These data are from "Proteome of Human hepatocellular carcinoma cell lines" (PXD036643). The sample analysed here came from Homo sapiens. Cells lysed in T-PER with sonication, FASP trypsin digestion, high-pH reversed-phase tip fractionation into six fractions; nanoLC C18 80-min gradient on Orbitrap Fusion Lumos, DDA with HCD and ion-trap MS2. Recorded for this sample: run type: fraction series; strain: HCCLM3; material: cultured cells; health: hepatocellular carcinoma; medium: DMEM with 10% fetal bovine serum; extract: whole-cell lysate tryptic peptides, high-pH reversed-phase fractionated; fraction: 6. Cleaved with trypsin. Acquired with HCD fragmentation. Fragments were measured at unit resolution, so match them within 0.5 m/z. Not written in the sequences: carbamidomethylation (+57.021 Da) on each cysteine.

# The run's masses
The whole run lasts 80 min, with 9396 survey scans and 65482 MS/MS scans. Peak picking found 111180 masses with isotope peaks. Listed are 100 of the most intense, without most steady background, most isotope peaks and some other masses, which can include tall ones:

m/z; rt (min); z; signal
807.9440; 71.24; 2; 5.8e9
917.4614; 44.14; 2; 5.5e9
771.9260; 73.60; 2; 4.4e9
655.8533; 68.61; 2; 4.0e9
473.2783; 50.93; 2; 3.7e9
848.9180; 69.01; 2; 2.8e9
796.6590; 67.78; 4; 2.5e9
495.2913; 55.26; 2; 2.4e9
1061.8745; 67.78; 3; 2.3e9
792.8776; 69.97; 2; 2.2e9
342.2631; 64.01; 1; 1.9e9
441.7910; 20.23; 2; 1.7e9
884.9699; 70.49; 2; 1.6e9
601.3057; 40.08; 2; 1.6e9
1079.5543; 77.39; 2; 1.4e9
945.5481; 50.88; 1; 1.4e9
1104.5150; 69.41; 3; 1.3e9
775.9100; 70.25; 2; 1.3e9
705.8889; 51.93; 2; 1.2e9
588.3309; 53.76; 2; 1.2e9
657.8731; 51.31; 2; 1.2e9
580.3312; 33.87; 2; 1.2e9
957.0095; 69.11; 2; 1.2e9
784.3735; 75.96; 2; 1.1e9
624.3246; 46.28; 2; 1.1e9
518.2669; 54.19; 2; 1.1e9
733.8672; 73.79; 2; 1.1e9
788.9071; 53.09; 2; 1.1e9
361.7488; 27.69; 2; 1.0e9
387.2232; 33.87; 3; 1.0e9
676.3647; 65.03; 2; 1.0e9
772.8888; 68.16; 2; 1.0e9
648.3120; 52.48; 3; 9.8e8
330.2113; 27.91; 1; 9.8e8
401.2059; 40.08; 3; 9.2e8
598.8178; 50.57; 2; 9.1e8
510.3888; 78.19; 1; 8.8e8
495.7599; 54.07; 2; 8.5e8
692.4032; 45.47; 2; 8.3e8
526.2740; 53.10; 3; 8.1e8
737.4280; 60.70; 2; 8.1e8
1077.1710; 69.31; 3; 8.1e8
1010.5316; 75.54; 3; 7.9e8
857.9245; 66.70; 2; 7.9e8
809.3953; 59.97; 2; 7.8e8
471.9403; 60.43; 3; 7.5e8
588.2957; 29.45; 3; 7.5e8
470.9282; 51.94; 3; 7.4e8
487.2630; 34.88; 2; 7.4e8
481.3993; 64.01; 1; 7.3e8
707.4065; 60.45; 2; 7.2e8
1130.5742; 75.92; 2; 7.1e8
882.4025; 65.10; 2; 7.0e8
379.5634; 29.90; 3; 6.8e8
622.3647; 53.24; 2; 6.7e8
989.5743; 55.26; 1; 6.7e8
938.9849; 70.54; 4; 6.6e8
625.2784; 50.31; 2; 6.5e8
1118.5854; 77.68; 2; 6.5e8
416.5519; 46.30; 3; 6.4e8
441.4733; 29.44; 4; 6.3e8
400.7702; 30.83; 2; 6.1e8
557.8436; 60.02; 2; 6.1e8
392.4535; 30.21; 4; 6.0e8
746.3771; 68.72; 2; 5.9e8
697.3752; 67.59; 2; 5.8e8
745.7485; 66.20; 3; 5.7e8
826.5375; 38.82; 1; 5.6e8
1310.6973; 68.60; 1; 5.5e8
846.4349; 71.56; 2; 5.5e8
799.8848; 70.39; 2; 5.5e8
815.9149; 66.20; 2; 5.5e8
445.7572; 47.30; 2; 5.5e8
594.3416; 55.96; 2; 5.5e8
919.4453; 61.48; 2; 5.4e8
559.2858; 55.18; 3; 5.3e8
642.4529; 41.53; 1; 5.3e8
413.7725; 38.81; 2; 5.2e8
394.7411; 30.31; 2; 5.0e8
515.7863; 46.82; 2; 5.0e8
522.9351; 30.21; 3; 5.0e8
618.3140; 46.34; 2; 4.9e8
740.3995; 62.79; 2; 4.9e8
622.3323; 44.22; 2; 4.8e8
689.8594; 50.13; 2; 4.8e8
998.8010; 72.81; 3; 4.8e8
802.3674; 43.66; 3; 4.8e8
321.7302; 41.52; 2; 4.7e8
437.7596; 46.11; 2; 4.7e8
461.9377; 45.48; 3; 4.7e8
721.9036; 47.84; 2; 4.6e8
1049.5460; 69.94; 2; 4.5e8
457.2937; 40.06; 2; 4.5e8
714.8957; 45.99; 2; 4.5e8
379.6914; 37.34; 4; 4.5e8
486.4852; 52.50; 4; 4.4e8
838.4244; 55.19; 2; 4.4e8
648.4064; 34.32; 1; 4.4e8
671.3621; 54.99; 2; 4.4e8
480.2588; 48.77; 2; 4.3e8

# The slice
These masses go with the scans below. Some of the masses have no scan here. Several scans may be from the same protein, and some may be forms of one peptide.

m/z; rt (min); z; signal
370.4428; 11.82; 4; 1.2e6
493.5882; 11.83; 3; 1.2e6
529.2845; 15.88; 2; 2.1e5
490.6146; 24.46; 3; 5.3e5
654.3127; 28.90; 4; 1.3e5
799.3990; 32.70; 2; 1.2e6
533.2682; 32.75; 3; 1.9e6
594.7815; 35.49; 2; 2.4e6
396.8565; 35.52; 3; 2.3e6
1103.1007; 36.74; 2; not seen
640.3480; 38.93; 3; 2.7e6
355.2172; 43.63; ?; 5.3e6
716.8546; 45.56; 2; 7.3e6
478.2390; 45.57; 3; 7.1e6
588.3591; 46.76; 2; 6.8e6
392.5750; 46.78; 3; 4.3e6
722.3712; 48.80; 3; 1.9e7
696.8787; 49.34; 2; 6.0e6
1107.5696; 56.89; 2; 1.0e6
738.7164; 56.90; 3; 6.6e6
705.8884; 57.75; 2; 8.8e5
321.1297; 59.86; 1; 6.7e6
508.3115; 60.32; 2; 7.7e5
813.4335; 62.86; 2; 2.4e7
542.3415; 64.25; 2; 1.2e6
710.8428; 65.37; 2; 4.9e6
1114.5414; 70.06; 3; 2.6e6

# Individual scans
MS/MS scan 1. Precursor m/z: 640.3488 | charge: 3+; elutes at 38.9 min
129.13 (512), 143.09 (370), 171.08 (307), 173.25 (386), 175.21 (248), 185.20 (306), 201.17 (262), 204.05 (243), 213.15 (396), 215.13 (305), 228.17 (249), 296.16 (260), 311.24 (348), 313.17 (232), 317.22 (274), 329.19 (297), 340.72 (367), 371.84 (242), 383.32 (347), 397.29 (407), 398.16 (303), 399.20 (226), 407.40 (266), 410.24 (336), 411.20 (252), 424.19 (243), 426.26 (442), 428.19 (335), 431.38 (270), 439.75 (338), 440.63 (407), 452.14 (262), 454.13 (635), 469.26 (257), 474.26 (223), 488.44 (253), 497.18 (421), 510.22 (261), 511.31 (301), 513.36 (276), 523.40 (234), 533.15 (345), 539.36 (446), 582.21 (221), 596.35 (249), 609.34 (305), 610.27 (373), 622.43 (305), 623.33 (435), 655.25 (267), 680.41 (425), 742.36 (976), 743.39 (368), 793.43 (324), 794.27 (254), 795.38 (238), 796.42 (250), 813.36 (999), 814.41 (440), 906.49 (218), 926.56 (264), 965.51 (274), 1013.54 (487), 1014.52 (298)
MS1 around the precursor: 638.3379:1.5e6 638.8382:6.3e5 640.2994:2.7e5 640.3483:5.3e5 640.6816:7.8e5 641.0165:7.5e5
Identified fragments: 204.05 [y(2) +GK]; 317.22 [y(3) +L]; 454.13 [y(4) +H]; 655.25 [y(6) +SN]; 742.36 [y(7) +S]; 371.84 [y(7)(2+)]; 813.36 [y(8) +A]; 407.40 [y(8)(2+)]; 926.56 [y(9) +L]; 1013.54 [y(10) +S]; 171.08 [b(2) +VA]; 680.41 [b(6)]; 340.72 [b(6)(2+)]; 793.43 [b(7) +L]; 397.29 [b(7)(2+)]; 906.49 [b(8) +L]; 497.18 [b(9)(2+) +S]; 129.13 [y(1)-H2O]; 796.42 [y(8)-NH3]; 488.44 [b(9)-H2O(2+)]; 143.09 [a(2)]; 743.39 [y(7) 13C]; 814.41 [y(8) 13C]; 1014.52 [y(10) 13C]
What it could be:
1) VADKHELLSLASSNHLGK | very high, 99%
Protein: Eukaryotic translation initiation factor 3 subunit H (EIF3H, O15372)

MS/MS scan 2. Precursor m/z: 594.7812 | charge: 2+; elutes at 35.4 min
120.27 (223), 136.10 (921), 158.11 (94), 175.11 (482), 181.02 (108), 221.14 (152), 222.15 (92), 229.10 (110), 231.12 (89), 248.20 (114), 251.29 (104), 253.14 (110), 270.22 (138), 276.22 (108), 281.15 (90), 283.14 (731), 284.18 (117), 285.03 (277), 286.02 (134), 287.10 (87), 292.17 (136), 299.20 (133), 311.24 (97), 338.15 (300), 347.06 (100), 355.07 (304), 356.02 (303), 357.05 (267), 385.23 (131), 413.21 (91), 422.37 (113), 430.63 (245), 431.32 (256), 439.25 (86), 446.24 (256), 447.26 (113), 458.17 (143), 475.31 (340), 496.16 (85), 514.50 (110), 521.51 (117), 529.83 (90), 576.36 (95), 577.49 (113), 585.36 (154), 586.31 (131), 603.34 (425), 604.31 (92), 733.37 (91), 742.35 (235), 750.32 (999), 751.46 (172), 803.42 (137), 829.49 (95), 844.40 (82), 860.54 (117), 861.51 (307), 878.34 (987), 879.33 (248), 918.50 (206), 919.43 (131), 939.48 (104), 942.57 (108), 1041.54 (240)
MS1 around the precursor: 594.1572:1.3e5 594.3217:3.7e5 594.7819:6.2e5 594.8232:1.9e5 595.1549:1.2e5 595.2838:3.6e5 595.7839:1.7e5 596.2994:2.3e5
Identified fragments: 175.11 [y(1) +R]; 338.15 [y(2) +Y]; 475.31 [y(3) +H]; 603.34 [y(4) +Q]; 750.32 [y(5) +F]; 878.34 [y(6) +Q]; 1041.54 [y(7) +Y]; 521.51 [y(7)(2+)]; 311.24 [b(2) +FY]; 439.25 [b(3) +Q]; 158.11 [y(1)-NH3]; 458.17 [y(3)-NH3]; 733.37 [y(5)-NH3]; 283.14 [a(2)]; 136.10 [immonium Y]; 604.31 [y(4) 13C]; 751.46 [y(5) 13C]; 879.33 [y(6) 13C]
What it could be:
1) FYQFQHYR | very high, 99%
Protein: Exosome RNA helicase MTR4 (MTREX, P42285)

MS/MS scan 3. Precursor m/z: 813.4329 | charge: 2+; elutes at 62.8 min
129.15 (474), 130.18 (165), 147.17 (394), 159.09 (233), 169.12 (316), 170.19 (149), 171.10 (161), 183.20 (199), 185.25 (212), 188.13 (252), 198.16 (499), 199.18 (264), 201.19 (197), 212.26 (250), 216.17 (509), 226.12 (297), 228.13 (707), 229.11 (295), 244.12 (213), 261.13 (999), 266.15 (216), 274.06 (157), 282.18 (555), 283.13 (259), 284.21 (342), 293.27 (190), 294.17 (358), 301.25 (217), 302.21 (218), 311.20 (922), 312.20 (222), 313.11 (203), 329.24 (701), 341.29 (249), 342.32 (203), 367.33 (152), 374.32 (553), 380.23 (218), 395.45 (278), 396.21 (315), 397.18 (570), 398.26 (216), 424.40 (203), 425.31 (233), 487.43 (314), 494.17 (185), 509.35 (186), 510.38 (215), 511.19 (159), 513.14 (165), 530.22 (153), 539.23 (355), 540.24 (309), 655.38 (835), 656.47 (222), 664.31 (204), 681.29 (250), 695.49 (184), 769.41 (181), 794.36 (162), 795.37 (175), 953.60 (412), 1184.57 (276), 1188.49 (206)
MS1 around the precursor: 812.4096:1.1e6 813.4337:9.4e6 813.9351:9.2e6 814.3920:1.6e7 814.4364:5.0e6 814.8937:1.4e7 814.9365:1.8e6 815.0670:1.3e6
Identified fragments: 147.17 [y(1) +K]; 261.13 [y(2) +N]; 374.32 [y(3) +I]; 487.43 [y(4) +I]; 655.38 [y(6) +PA]; 769.41 [y(7) +N]; 1184.57 [y(10) +DWN]; 216.17 [b(2) +QS]; 329.24 [b(3) +L]; 129.15 [y(1)-H2O]; 198.16 [b(2)-H2O]; 311.20 [b(3)-H2O]; 424.40 [b(4)-H2O]; 425.31 [b(4)-NH3]; 188.13 [a(2)]; 301.25 [a(3)]; 159.09 [immonium W]; 656.47 [y(6) 13C]
What it could be:
1) QSLIDWNNPAIINK | very high, 99%
Protein: Proteasome adapter and scaffold protein ECM29 (ECPAS, Q5VYK3)

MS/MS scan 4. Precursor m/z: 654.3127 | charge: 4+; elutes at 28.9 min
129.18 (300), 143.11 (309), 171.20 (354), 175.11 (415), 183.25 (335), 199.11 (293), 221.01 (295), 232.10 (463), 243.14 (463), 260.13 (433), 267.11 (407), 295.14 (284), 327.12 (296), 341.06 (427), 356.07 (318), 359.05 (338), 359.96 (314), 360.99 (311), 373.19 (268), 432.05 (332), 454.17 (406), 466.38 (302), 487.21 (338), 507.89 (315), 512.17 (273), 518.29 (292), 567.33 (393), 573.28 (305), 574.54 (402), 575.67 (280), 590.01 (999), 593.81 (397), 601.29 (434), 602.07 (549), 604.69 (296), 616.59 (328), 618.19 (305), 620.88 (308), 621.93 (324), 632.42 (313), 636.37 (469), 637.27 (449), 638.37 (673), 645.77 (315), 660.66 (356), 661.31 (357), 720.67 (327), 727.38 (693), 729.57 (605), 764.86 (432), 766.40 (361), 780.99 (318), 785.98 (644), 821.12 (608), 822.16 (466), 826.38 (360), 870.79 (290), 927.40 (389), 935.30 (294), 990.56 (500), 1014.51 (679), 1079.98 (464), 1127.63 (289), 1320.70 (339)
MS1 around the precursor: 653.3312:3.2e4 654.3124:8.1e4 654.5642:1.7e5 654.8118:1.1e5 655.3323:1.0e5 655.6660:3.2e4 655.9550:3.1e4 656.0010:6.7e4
Identified fragments: 175.11 [y(1) +R]; 454.17 [y(4) +HAA]; 567.33 [y(5) +L]; 638.37 [y(6) +A]; 766.40 [y(7) +Q]; 990.56 [y(9) +SH]; 632.42 [y(12)(2+) +DAS]; 1320.70 [y(13) +G]; 661.31 [y(13)(2+)]; 729.57 [y(14)(2+) +H]; 764.86 [y(15)(2+) +A]; 870.79 [y(17)(2+) +VL]; 935.30 [y(18)(2+) +Q]; 785.98 [y(22)(3+)]; 260.13 [b(2) +VC]; 618.19 [b(5) +PTC]; 232.10 [a(2)]
What it could be:
1) VCPTCQQVLAHGDASSHQALHAAR | very high, 99%
Protein: E3 ubiquitin-protein ligase ZNF598 (ZNF598, Q86UK7)

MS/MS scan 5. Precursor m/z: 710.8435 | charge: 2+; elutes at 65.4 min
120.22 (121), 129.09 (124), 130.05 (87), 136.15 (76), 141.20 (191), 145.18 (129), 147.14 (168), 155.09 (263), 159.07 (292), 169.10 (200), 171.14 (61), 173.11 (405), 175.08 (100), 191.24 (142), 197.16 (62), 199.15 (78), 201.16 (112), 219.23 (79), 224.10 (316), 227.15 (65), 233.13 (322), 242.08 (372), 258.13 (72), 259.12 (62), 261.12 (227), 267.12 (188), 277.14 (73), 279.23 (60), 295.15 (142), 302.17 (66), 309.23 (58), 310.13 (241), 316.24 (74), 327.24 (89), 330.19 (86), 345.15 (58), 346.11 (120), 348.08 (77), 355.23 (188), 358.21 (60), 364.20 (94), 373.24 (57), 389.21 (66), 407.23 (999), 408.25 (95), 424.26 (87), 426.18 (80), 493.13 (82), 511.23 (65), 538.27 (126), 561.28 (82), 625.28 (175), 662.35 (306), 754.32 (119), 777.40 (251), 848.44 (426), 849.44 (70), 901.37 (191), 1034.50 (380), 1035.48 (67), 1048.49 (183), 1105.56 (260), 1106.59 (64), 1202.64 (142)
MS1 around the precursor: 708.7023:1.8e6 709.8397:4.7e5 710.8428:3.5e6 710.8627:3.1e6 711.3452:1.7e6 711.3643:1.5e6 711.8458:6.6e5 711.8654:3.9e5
Identified fragments: 147.14 [y(1) +K]; 310.13 [y(2) +Y]; 407.23 [y(3) +P]; 538.27 [y(4) +M]; 625.28 [y(5) +S]; 754.32 [y(6) +E]; 901.37 [y(7) +F]; 1048.49 [y(8) +F]; 173.11 [b(2) +AT]; 373.24 [b(4) +SI]; 129.09 [y(1)-H2O]; 389.21 [y(3)-H2O]; 155.09 [b(2)-H2O]; 242.08 [b(3)-H2O]; 355.23 [b(4)-H2O]; 145.18 [a(2)]; 345.15 [a(4)]; 120.22 [immonium F]; 136.15 [immonium Y]; 408.25 [y(3) 13C]
What it could be:
1) ATSIFFESMPYK | very high, 99%
Protein: Serine hydroxymethyltransferase, mitochondrial (SHMT2, P34897) (or a close relative)

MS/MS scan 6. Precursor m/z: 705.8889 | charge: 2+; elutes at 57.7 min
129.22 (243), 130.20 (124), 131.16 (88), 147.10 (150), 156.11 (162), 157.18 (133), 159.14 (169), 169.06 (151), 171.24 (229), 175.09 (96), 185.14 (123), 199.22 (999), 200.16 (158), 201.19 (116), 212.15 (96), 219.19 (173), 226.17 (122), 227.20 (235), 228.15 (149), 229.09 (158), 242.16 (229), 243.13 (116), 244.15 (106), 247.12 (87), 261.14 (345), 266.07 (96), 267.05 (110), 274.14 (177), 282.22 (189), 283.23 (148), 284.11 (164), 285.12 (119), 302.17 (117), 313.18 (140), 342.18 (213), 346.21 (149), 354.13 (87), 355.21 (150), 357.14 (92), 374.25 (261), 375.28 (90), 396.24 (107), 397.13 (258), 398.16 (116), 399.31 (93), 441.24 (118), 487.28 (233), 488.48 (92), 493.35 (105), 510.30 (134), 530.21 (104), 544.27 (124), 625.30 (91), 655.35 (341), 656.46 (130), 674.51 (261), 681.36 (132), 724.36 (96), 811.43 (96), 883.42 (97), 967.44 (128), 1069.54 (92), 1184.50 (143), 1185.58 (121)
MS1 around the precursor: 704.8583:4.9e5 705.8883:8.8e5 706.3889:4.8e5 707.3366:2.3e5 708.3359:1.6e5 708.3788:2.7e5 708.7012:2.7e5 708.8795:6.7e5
Relative to scan 3, the neutral mass is about 215.09 Da lighter. Recurring here: scan 3's y(1), y(2), y(3), y(4), y(6) and y(10).
Identified fragments: 147.10 [y(1) +K]; 261.14 [y(2) +N]; 374.25 [y(3) +I]; 487.28 [y(4) +I]; 655.35 [y(6) +PA]; 883.42 [y(8) +NN]; 1069.54 [y(9) +W]; 1184.50 [y(10) +D]; 227.20 [b(2) +LI]; 342.18 [b(3) +D]; 510.30 [b(4)-H2O]; 625.30 [b(5)-NH3]; 199.22 [a(2)]; 159.14 [immonium W]; 375.28 [y(3) 13C]; 656.46 [y(6) 13C]; 1185.58 [y(10) 13C]
What it could be:
1) LIDWNNPAIINK | very high, 99%
Protein: Proteasome adapter and scaffold protein ECM29 (ECPAS, Q5VYK3)

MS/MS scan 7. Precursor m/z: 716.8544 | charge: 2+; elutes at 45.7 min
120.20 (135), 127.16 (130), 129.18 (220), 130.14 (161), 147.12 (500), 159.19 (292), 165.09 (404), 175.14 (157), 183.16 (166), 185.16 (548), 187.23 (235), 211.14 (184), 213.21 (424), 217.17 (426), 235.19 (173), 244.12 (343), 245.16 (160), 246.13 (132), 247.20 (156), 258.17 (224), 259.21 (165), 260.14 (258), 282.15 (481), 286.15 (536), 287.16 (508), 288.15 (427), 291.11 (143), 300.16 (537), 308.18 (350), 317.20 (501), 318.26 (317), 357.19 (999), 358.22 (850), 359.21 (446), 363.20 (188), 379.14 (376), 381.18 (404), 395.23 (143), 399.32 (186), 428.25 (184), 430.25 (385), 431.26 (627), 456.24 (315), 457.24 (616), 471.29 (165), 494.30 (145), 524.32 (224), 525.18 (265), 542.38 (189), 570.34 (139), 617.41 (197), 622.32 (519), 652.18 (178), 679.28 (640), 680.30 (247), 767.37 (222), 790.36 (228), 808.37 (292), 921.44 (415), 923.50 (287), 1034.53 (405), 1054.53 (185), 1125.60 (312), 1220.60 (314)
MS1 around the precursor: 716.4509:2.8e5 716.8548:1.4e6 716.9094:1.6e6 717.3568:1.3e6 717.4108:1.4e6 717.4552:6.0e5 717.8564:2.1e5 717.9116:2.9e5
Identified fragments: 147.12 [y(1) +K]; 244.12 [y(2) +P]; 381.18 [y(3) +H]; 494.30 [y(4) +I]; 767.37 [y(7) +SSV]; 923.50 [y(9) +GV]; 1054.53 [y(10) +M]; 1125.60 [y(11) +A]; 308.18 [b(2) +FC]; 379.14 [b(3) +A]; 129.18 [y(1)-H2O]; 363.20 [y(3)-H2O]; 291.11 [b(2)-NH3]; 921.44 [b(9)-H2O]
What it could be:
1) FCAMGVSSVIHPK | very high, 99%
Protein: Oxygen-dependent coproporphyrinogen-III oxidase, mitochondrial (CPOX, P36551)

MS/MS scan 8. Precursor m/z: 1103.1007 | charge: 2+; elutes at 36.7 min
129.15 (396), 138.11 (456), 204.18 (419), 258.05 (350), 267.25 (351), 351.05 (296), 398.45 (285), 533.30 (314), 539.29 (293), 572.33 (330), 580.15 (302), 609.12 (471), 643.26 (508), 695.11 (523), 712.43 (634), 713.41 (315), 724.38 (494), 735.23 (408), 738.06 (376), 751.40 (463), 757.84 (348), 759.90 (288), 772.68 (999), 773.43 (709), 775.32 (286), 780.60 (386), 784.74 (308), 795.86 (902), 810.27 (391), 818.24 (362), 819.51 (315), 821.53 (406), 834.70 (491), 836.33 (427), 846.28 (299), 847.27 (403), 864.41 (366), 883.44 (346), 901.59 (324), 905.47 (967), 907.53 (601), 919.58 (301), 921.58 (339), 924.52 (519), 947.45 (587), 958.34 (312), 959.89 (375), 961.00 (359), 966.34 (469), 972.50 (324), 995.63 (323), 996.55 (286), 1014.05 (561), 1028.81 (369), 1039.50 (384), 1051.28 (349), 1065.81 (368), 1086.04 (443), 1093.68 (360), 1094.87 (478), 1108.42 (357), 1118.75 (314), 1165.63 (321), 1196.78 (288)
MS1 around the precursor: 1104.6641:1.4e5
Identified fragments: 204.18 [y(2) +GK]; 995.63 [y(19)(2+)]; 572.33 [b(6)]; 966.34 [b(9) +KHE]; 129.15 [y(1)-H2O]; 819.51 [b(8)-H2O or b(16)(2+)]
What it could be:
1) KSAVADKHELLSLASSNHLGK | high, 90%
Protein: Eukaryotic translation initiation factor 3 subunit H (EIF3H, O15372)

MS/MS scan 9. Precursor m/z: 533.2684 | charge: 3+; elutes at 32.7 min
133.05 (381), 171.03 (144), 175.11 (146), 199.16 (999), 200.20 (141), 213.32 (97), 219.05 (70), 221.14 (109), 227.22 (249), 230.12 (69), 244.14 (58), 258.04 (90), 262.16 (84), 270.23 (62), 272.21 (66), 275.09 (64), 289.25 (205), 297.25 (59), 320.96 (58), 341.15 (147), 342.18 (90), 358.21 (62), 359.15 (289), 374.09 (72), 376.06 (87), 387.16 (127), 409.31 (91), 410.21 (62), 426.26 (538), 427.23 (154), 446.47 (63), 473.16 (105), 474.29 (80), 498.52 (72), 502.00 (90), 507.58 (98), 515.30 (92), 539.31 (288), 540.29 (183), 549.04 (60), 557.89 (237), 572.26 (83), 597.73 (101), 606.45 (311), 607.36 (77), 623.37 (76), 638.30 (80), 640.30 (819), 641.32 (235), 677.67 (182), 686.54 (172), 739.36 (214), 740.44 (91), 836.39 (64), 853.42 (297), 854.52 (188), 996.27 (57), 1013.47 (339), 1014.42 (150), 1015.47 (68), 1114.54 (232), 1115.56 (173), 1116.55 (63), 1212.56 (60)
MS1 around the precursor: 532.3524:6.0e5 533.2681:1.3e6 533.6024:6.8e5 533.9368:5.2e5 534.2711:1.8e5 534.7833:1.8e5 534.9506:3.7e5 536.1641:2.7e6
Identified fragments: 175.11 [y(1) +R]; 289.25 [y(2) +N]; 426.26 [y(3) +H]; 539.31 [y(4) +I]; 270.23 [y(4)(2+)]; 640.30 [y(5) +T]; 320.96 [y(5)(2+)]; 739.36 [y(6) +V]; 853.42 [y(7) +N]; 1013.47 [y(8) +C]; 507.58 [y(8)(2+)]; 1114.54 [y(9) +T]; 557.89 [y(9)(2+)]; 606.45 [y(10)(2+) +P]; 686.54 [y(11)(2+) +C]; 227.22 [b(2) +LI]; 387.16 [b(3) +C]; 272.21 [y(2)-NH3]; 623.37 [y(5)-NH3]; 836.39 [y(7)-NH3]; 199.16 [a(2)]; 359.15 [a(3)]; 641.32 [y(5) 13C]; 740.44 [y(6) 13C]; 854.52 [y(7) 13C]; 1014.42 [y(8) 13C]; 1115.56 [y(9) 13C]
What it could be:
1) LICPTCNVTIHNR | very high, 99%
Protein: Rho guanine nucleotide exchange factor 2 (ARHGEF2, Q92974)

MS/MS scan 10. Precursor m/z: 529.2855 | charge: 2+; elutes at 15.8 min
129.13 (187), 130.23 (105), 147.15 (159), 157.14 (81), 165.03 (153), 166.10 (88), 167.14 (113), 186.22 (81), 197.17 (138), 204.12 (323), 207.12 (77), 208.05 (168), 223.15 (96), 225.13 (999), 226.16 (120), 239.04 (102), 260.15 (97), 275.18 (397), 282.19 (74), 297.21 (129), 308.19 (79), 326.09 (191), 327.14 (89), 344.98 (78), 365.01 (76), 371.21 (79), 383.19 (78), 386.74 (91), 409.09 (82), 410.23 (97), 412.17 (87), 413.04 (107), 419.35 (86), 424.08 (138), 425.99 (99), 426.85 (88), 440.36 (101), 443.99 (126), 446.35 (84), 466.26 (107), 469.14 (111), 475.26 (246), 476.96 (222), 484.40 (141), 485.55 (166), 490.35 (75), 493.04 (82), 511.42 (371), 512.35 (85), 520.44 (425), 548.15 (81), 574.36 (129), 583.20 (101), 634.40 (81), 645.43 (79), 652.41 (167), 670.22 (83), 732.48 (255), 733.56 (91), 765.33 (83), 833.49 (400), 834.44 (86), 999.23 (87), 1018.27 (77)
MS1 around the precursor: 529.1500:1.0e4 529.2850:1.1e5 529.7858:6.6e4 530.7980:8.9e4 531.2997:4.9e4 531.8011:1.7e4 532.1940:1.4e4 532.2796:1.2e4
Identified fragments: 147.15 [y(1) +K]; 204.12 [y(2) +G]; 275.18 [y(3) +A]; 475.26 [y(5) +SI]; 574.36 [y(6) +V]; 645.43 [y(7) +A]; 732.48 [y(8) +S]; 833.49 [y(9) +T]; 225.13 [b(2) +SH]; 326.09 [b(3) +T]; 413.04 [b(4) +S]; 583.20 [b(6) +AV]; 670.22 [b(7) +S]; 129.13 [y(1)-H2O]; 371.21 [y(4)-NH3]; 207.12 [b(2)-H2O]; 308.19 [b(3)-H2O]; 466.26 [b(5)-H2O]; 652.41 [b(7)-H2O]; 765.33 [b(8)-H2O]; 383.19 [b(8)-H2O(2+)]; 197.17 [a(2)]; 520.44 [prec-H2O(2+)]; 733.56 [y(8) 13C]; 834.44 [y(9) 13C]
What it could be:
1) SHTSAVSIAGK | very high, 99%
Protein: Echinoderm microtubule-associated protein-like 4 (EML4, Q9HC35)

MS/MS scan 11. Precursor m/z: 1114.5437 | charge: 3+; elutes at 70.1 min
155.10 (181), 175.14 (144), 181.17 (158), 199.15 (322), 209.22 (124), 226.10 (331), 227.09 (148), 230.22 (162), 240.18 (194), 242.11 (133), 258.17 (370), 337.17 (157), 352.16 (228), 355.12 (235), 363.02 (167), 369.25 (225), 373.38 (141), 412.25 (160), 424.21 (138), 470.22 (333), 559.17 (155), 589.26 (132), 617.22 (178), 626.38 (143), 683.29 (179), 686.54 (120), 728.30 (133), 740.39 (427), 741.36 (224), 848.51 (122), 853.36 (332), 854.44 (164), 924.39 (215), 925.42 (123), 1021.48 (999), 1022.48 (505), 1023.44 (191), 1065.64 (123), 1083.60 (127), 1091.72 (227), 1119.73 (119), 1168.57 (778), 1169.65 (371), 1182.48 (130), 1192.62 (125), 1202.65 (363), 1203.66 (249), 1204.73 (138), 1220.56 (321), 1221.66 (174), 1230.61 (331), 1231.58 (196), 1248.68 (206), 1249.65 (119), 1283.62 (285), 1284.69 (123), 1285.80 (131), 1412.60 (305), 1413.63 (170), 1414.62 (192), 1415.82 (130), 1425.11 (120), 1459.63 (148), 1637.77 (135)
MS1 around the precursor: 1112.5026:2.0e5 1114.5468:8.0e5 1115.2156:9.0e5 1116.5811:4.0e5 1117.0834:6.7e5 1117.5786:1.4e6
Identified fragments: 175.14 [y(1) +R]; 369.25 [y(3) +PP]; 626.38 [y(5) +PC]; 683.29 [y(6) +G]; 740.39 [y(7) +G]; 853.36 [y(8) +L]; 924.39 [y(9) +A]; 1021.48 [y(10) +P]; 1168.57 [y(11) +F]; 1283.62 [y(12) +D]; 1412.60 [y(13) +E]; 1637.77 [y(15) +PQ]; 1192.62 [y(22)(2+)]; 1248.68 [b(12)]; 352.16 [y(3)-NH3]; 1083.60 [b(11)-H2O]; 1230.61 [b(12)-H2O]; 199.15 [a(2)]; 741.36 [y(7) 13C]; 854.44 [y(8) 13C]; 925.42 [y(9) 13C]; 1022.48 [y(10) 13C]; 1169.65 [y(11) 13C]; 1249.65 [b(12) 13C]; 1284.69 [y(12) 13C]; 1413.63 [y(13) 13C]
What it could be:
1) EPPGLPRPLGSFPCPTPQEDFPALGGPCPPR isolated at M+1 | very high, 99%
Protein: E3 ubiquitin-protein ligase ZNF598 (ZNF598, Q86UK7)

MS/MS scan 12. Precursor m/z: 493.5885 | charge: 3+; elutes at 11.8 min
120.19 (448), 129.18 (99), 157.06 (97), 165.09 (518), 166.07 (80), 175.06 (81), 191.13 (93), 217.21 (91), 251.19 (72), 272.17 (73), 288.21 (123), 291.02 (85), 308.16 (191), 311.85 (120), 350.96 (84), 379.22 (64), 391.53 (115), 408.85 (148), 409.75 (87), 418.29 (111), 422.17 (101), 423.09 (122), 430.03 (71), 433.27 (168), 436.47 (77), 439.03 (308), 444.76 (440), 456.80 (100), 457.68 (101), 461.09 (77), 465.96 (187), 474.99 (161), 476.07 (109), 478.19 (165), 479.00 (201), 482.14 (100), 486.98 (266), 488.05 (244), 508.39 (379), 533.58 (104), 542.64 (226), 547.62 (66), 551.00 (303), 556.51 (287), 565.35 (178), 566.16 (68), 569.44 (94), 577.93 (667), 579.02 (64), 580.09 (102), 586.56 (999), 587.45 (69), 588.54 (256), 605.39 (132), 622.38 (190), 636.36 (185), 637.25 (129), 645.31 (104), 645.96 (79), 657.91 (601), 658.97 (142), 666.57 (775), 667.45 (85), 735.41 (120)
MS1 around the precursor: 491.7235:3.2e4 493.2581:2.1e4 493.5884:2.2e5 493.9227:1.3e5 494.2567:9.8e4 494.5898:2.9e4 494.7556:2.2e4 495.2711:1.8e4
Identified fragments: 175.06 [y(1) +R]; 272.17 [y(2) +P]; 622.38 [y(5) +PPR]; 311.85 [y(5)(2+)]; 418.29 [y(7)(2+) +GR]; 486.98 [y(8)(2+) +H]; 551.00 [y(9)(2+) +Q]; 586.56 [y(10)(2+) +A]; 666.57 [y(11)(2+) +C]; 444.76 [y(11)(3+)]; 308.16 [b(2) +FC]; 379.22 [b(3) +A]; 157.06 [y(1)-H2O]; 605.39 [y(5)-NH3]; 120.19 [immonium F]
What it could be:
1) FCAQHGRPPRPR | very high, 99%
Protein: Ubiquitin-like modifier-activating enzyme 1 (UBA1, P22314)

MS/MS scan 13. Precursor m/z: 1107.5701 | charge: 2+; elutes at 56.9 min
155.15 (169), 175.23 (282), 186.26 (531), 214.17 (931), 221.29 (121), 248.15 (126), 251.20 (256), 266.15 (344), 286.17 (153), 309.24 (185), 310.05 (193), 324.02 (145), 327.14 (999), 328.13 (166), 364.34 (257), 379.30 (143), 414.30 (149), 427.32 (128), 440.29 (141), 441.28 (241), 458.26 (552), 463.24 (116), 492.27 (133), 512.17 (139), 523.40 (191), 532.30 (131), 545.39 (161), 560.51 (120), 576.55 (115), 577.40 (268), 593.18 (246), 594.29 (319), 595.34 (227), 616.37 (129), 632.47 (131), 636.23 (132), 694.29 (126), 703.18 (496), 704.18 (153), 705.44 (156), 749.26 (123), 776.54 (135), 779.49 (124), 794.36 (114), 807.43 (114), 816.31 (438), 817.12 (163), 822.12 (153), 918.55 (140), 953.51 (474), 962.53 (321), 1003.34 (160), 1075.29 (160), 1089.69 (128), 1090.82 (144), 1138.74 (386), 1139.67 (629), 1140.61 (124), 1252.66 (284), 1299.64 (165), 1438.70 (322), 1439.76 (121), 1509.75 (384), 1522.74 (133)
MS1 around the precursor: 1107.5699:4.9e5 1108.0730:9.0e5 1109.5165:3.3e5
Identified fragments: 175.23 [y(1) +R]; 458.26 [y(4) +PAD]; 545.39 [y(5) +S]; 616.37 [y(6) +A]; 703.18 [y(7) +S]; 816.31 [y(8) +I]; 953.51 [y(9) +H]; 1139.67 [y(10) +W]; 1252.66 [y(11) +I]; 1438.70 [y(13) +GE]; 1509.75 [y(14) +A]; 214.17 [b(2) +NV]; 327.14 [b(3) +L]; 440.29 [b(4) +L]; 577.40 [b(5) +H]; 705.44 [b(6) +Q]; 776.54 [b(7) +A]; 962.53 [b(9) +GE]; 441.28 [y(4)-NH3]; 309.24 [b(3)-H2O]; 186.26 [a(2)]; 704.18 [y(7) 13C]; 817.12 [y(8) 13C]; 1140.61 [y(10) 13C]; 1439.76 [y(13) 13C]
What it could be:
1) NVLLHQAGEIWHISASPADR | very high, 99%
Protein: EARP and GARP complex-interacting protein 1 (EIPR1, Q53HC9)

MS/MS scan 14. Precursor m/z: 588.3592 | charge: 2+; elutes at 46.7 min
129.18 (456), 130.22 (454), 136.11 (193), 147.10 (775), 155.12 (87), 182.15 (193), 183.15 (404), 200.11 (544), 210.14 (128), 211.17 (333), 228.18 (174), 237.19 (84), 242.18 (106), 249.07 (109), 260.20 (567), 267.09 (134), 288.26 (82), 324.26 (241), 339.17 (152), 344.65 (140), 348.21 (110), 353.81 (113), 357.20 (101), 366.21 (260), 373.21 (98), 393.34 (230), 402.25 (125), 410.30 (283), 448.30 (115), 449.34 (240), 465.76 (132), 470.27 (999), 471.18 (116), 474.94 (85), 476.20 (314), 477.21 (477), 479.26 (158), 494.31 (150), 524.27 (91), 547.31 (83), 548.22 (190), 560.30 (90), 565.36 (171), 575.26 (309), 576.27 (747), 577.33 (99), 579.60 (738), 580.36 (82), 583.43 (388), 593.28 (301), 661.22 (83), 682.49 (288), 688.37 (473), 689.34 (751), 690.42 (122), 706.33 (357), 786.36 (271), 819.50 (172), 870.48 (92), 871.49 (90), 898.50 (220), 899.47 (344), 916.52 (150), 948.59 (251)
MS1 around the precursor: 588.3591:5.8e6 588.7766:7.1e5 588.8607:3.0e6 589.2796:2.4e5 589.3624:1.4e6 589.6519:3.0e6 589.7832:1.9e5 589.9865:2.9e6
Identified fragments: 147.10 [y(1) +K]; 260.20 [y(2) +L]; 373.21 [y(3) +L]; 470.27 [y(4) +P]; 583.43 [y(5) +L]; 682.49 [y(6) +V]; 819.50 [y(7) +H]; 410.30 [y(7)(2+)]; 948.59 [y(8) +E]; 474.94 [y(8)(2+)]; 524.27 [y(9)(2+) +V]; 228.18 [b(2) +QV]; 357.20 [b(3) +E]; 494.31 [b(4) +H]; 593.28 [b(5) +V]; 706.33 [b(6) +L]; 916.52 [b(8) +PL]; 129.18 [y(1)-H2O]; 242.18 [y(2)-H2O]; 210.14 [b(2)-H2O]; 211.17 [b(2)-NH3]; 339.17 [b(3)-H2O]; 476.20 [b(4)-H2O]; 477.21 [b(4)-NH3]; 575.26 [b(5)-H2O]; 576.27 [b(5)-NH3]; 688.37 [b(6)-H2O]; 689.34 [b(6)-NH3]; 786.36 [b(7)-NH3]; 898.50 [b(8)-H2O]; 899.47 [b(8)-NH3]; 200.11 [a(2)]; 579.60 [prec-H2O(2+)]; 471.18 [y(4) 13C]; 577.33 [b(5)-NH3 13C]; 690.42 [b(6)-NH3 13C]
What it could be:
1) QVEHVLPLLK | very high, 99%
Protein: Exosome RNA helicase MTR4 (MTREX, P42285)

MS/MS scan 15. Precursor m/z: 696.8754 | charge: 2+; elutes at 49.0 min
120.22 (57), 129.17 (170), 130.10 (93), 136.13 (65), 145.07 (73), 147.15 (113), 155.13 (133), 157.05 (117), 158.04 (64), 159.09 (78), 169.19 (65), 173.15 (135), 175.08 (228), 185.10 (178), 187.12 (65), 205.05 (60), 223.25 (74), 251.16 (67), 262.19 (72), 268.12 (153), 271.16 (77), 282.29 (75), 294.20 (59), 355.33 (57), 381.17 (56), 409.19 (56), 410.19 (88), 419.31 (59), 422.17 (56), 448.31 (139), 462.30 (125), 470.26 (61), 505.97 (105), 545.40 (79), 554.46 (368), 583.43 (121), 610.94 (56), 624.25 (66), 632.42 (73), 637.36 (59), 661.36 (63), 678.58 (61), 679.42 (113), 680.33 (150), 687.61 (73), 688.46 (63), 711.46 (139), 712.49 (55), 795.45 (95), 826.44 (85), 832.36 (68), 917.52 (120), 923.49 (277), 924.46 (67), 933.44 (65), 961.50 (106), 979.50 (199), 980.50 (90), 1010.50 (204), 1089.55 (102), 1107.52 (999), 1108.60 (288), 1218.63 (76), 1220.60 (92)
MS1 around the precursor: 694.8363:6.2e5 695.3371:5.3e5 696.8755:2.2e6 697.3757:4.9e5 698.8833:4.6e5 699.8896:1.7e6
Identified fragments: 147.15 [y(1) +K]; 294.20 [y(2) +F]; 448.31 [y(4) +PG]; 826.44 [y(7) +D[Cation:Na]KL]; 923.49 [y(8) +P]; 462.30 [y(8)(2+)]; 1010.50 [y(9) +S]; 505.97 [y(9)(2+)]; 1107.52 [y(10) +P]; 554.46 [y(10)(2+)]; 1220.60 [y(11) +L]; 610.94 [y(11)(2+)]; 661.36 [y(12)(2+) +T]; 173.15 [b(2) +AT]; 470.26 [b(5) +LPS]; 832.36 [b(8) +PD[Cation:Na]K]; 129.17 [y(1)-H2O]; 1089.55 [y(10)-H2O]; 155.13 [b(2)-H2O]; 268.12 [b(3)-H2O]; 145.07 [a(2)]; 355.33 [a(4)]; 917.52 [a(9)]; 1218.63 [a(12)]; 120.22 [immonium F]; 924.46 [y(8) 13C]; 1108.60 [y(10) 13C]
What it could be:
1) ATLPSPDKLPGFK, carrying a sodium ion in place of a proton (+21.982 Da) at an undetermined site | high, 90%
Protein: Ubiquitin-like modifier-activating enzyme 1 (UBA1, P22314)

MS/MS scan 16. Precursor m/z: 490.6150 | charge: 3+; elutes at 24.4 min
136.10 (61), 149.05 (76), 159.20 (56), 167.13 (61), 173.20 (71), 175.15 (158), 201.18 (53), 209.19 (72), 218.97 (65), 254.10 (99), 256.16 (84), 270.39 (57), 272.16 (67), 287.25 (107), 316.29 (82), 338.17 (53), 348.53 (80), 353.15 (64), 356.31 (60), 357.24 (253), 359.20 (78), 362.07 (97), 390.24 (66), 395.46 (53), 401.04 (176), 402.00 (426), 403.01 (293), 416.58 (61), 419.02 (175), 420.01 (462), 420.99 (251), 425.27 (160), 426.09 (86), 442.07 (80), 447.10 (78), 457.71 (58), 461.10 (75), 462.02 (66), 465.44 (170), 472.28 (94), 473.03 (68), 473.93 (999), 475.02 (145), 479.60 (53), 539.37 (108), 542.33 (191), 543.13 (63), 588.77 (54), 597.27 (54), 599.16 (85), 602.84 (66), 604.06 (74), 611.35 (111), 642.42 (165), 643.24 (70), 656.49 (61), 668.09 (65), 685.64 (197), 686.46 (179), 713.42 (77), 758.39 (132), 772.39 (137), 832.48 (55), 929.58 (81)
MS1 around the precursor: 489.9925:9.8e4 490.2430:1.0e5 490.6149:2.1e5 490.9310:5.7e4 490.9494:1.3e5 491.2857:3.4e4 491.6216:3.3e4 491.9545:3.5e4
Identified fragments: 175.15 [y(1) +R]; 173.20 [y(3)(2+) +AV]; 442.07 [y(4) +P]; 539.37 [y(5) +P]; 348.53 [y(6)(2+) +R]; 473.93 [y(9)(2+) +PPG]; 316.29 [y(9)(3+)]; 542.33 [y(10)(2+) +H]; 362.07 [y(10)(3+)]; 642.42 [y(12)(2+) +SI]; 159.20 [a(2)]; 256.16 [b(3)-H2O or y(2)-H2O]; 425.27 [y(8)(2+) or y(4)-NH3]; 599.16 [y(11)(2+) or b(12)(2+)]
What it could be:
1) VSSIHPPGRPPAVR | very high, 99%
Protein: Dynamin-2 (DNM2, P50570)

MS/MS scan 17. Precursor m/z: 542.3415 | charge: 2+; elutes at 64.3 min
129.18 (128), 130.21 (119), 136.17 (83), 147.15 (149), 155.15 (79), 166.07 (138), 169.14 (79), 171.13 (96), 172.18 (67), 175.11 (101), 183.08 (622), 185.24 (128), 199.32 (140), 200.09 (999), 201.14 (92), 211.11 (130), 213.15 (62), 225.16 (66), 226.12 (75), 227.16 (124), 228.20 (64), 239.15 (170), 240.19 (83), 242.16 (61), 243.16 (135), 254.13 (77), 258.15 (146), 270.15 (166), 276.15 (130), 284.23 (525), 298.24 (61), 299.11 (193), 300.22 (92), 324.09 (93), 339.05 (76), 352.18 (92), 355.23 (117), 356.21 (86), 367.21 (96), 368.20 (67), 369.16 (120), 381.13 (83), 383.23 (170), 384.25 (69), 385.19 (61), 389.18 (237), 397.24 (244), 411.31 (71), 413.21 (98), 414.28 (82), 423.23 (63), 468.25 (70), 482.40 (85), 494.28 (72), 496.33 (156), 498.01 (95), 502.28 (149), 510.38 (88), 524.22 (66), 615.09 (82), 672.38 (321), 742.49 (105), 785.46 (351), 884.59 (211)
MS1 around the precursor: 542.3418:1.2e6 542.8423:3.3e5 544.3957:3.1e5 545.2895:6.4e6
Identified fragments: 147.15 [y(1) +K]; 276.15 [y(2) +E]; 389.18 [y(3) +L]; 502.28 [y(4) +L]; 672.38 [y(6) +GL]; 785.46 [y(7) +L]; 884.59 [y(8) +V]; 200.09 [b(2) +AQ]; 299.11 [b(3) +V]; 258.15 [y(2)-H2O]; 183.08 [b(2)-NH3]
What it could be:
1) AQVLGLLLEK | very high, 99%
Protein: Maestro heat-like repeat-containing protein family member 1 (MROH1, Q8NDA8)

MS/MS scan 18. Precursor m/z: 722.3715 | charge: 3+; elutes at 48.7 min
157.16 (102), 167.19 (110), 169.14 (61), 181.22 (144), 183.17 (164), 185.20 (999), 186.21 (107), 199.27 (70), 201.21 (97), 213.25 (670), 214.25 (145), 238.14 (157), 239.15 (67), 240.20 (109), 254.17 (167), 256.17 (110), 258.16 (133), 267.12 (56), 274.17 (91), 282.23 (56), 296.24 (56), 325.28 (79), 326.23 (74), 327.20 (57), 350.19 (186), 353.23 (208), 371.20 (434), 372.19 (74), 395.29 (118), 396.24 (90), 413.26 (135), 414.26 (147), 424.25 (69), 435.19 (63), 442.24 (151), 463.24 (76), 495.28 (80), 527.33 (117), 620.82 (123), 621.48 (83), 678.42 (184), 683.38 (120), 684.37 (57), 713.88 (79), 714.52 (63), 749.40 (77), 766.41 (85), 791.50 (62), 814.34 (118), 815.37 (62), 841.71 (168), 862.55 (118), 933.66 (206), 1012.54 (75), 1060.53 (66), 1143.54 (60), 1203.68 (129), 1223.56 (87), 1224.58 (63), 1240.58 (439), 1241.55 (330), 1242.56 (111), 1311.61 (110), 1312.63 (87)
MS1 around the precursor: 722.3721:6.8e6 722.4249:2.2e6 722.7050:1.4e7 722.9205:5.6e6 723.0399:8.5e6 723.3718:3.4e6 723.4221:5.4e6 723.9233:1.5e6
Identified fragments: nothing assigned
What it could be: unidentified

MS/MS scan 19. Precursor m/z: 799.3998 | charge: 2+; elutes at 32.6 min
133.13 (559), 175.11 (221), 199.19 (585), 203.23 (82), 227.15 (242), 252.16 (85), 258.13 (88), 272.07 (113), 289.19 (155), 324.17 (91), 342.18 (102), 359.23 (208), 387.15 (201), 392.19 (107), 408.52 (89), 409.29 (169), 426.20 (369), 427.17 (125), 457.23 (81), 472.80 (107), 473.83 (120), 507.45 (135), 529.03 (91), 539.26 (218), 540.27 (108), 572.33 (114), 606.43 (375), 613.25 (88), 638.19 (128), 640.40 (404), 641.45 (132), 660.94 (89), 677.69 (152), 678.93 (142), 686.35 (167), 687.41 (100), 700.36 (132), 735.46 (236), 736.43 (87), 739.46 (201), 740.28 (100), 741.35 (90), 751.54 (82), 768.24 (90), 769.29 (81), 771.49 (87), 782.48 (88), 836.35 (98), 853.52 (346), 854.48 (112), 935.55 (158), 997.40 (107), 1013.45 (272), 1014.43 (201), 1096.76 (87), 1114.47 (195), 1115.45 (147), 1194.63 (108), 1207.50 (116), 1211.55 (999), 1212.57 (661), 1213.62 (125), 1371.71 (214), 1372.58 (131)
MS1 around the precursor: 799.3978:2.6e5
The same neutral mass as scan 9, in a different charge state and at about the same time. The peaks in common include that scan's y(5), y(6), y(7), y(8), y(8)(2+), y(9), y(10)(2+) and y(11)(2+).
Identified fragments: 175.11 [y(1) +R]; 289.19 [y(2) +N]; 426.20 [y(3) +H]; 539.26 [y(4) +I]; 640.40 [y(5) +T]; 739.46 [y(6) +V]; 853.52 [y(7) +N]; 1013.45 [y(8) +C]; 507.45 [y(8)(2+)]; 1114.47 [y(9) +T]; 1211.55 [y(10) +P]; 606.43 [y(10)(2+)]; 1371.71 [y(11) +C]; 686.35 [y(11)(2+)]; 227.15 [b(2) +LI]; 387.15 [b(3) +C]; 272.07 [y(2)-NH3]; 199.19 [a(2)]; 359.23 [a(3)]; 427.17 [y(3) 13C]; 641.45 [y(5) 13C]; 740.28 [y(6) 13C]; 854.48 [y(7) 13C]; 1014.43 [y(8) 13C]; 1115.45 [y(9) 13C]; 1212.57 [y(10) 13C]; 1372.58 [y(11) 13C]
What it could be:
1) LICPTCNVTIHNR | very high, 99%
Protein: Rho guanine nucleotide exchange factor 2 (ARHGEF2, Q92974)

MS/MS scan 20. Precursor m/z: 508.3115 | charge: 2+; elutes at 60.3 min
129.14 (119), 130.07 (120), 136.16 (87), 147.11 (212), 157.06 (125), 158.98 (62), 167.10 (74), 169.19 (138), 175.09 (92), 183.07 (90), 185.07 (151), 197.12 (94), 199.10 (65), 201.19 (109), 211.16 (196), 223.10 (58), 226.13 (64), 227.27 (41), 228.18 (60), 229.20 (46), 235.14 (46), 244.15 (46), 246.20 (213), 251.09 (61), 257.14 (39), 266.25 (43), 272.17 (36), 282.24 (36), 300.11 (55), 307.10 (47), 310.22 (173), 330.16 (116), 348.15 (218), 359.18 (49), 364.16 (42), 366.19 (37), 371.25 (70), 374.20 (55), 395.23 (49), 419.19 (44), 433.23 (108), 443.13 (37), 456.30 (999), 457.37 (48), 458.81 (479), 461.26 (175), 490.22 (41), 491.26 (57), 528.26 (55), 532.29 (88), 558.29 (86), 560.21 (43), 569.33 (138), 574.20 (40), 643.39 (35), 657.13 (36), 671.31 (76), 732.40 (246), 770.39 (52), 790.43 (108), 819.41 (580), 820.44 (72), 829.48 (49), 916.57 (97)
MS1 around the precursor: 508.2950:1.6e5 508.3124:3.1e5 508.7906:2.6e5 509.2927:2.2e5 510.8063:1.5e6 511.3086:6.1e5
Identified fragments: 147.11 [y(1) +K]; 246.20 [y(2) +V]; 359.18 [y(3) +L]; 456.30 [y(4) +P]; 569.33 [y(5) +I]; 732.40 [y(6) +Y]; 819.41 [y(7) +S]; 916.57 [y(8) +P]; 458.81 [y(8)(2+)]; 197.12 [b(2) +VP]; 560.21 [b(5) +SYI]; 770.39 [b(7) +PL]; 129.14 [y(1)-H2O]; 130.07 [y(1)-NH3]; 228.18 [y(2)-H2O]; 266.25 [b(3)-H2O]; 169.19 [a(2)]; 419.19 [a(4)]; 532.29 [a(5)]; 136.16 [immonium Y]; 457.37 [y(4) 13C]; 820.44 [y(7) 13C]
What it could be:
1) VPSYIPLVK | very high, 99%
Protein: Oxygen-dependent coproporphyrinogen-III oxidase, mitochondrial (CPOX, P36551)

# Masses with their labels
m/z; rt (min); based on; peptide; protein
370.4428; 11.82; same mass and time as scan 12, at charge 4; FCAQHGRPPRPR; UBA1
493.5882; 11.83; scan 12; FCAQHGRPPRPR; UBA1
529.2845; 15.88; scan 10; SHTSAVSIAGK; EML4
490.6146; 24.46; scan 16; VSSIHPPGRPPAVR; DNM2
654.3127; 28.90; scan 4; VCPTCQQVLAHGDASSHQALHAAR; ZNF598
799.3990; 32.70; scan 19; LICPTCNVTIHNR; ARHGEF2
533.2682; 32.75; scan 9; LICPTCNVTIHNR; ARHGEF2
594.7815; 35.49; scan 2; FYQFQHYR; MTREX
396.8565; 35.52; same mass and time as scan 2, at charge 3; FYQFQHYR; MTREX
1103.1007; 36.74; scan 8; KSAVADKHELLSLASSNHLGK; EIF3H
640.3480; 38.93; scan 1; VADKHELLSLASSNHLGK; EIF3H
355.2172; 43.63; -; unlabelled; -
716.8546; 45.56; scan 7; FCAMGVSSVIHPK; CPOX
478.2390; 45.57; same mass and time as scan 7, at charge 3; FCAMGVSSVIHPK; CPOX
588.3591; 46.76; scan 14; QVEHVLPLLK; MTREX
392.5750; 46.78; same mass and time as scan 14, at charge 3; QVEHVLPLLK; MTREX
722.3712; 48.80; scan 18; unlabelled; -
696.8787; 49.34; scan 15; ATLPSPDKLPGFK and a sodium ion in place of a proton (+21.982 Da), position not fixed by the fragments; UBA1
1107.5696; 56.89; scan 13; NVLLHQAGEIWHISASPADR; EIPR1
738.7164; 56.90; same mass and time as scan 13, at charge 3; NVLLHQAGEIWHISASPADR; EIPR1
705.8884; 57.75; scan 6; LIDWNNPAIINK; ECPAS
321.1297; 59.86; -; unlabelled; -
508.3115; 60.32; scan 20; VPSYIPLVK; CPOX
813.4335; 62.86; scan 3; QSLIDWNNPAIINK; ECPAS
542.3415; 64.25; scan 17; AQVLGLLLEK; MROH1
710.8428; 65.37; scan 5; ATSIFFESMPYK; SHMT2 (or a close relative)
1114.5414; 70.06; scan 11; EPPGLPRPLGSFPCPTPQEDFPALGGPCPPR isolated at M+1; ZNF598

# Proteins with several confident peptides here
- Scans 1 and 8: 2 peptides of Eukaryotic translation initiation factor 3 subunit H (EIF3H, O15372). These scans cover residues 221-241 of its 352 residues.
- Scans 2 and 14: 2 peptides of Exosome RNA helicase MTR4 (MTREX, P42285). These scans cover residues 440-449 and 589-596 of its 1042 residues.
- Scans 3 and 6: 2 peptides of Proteasome adapter and scaffold protein ECM29 (ECPAS, Q5VYK3). These scans cover residues 288-301 of its 1845 residues.
- Scans 4 and 11: 2 peptides of E3 ubiquitin-protein ligase ZNF598 (ZNF598, Q86UK7). These scans cover residues 649-679 and 866-889 of its 904 residues.
- Scans 7 and 20: 2 peptides of Oxygen-dependent coproporphyrinogen-III oxidase, mitochondrial (CPOX, P36551). These scans cover residues 238-250 and 362-370 of its 454 residues.
- Scans 12 and 15: 2 peptides of Ubiquitin-like modifier-activating enzyme 1 (UBA1, P22314). These scans cover residues 339-350 and 831-843 of its 1058 residues.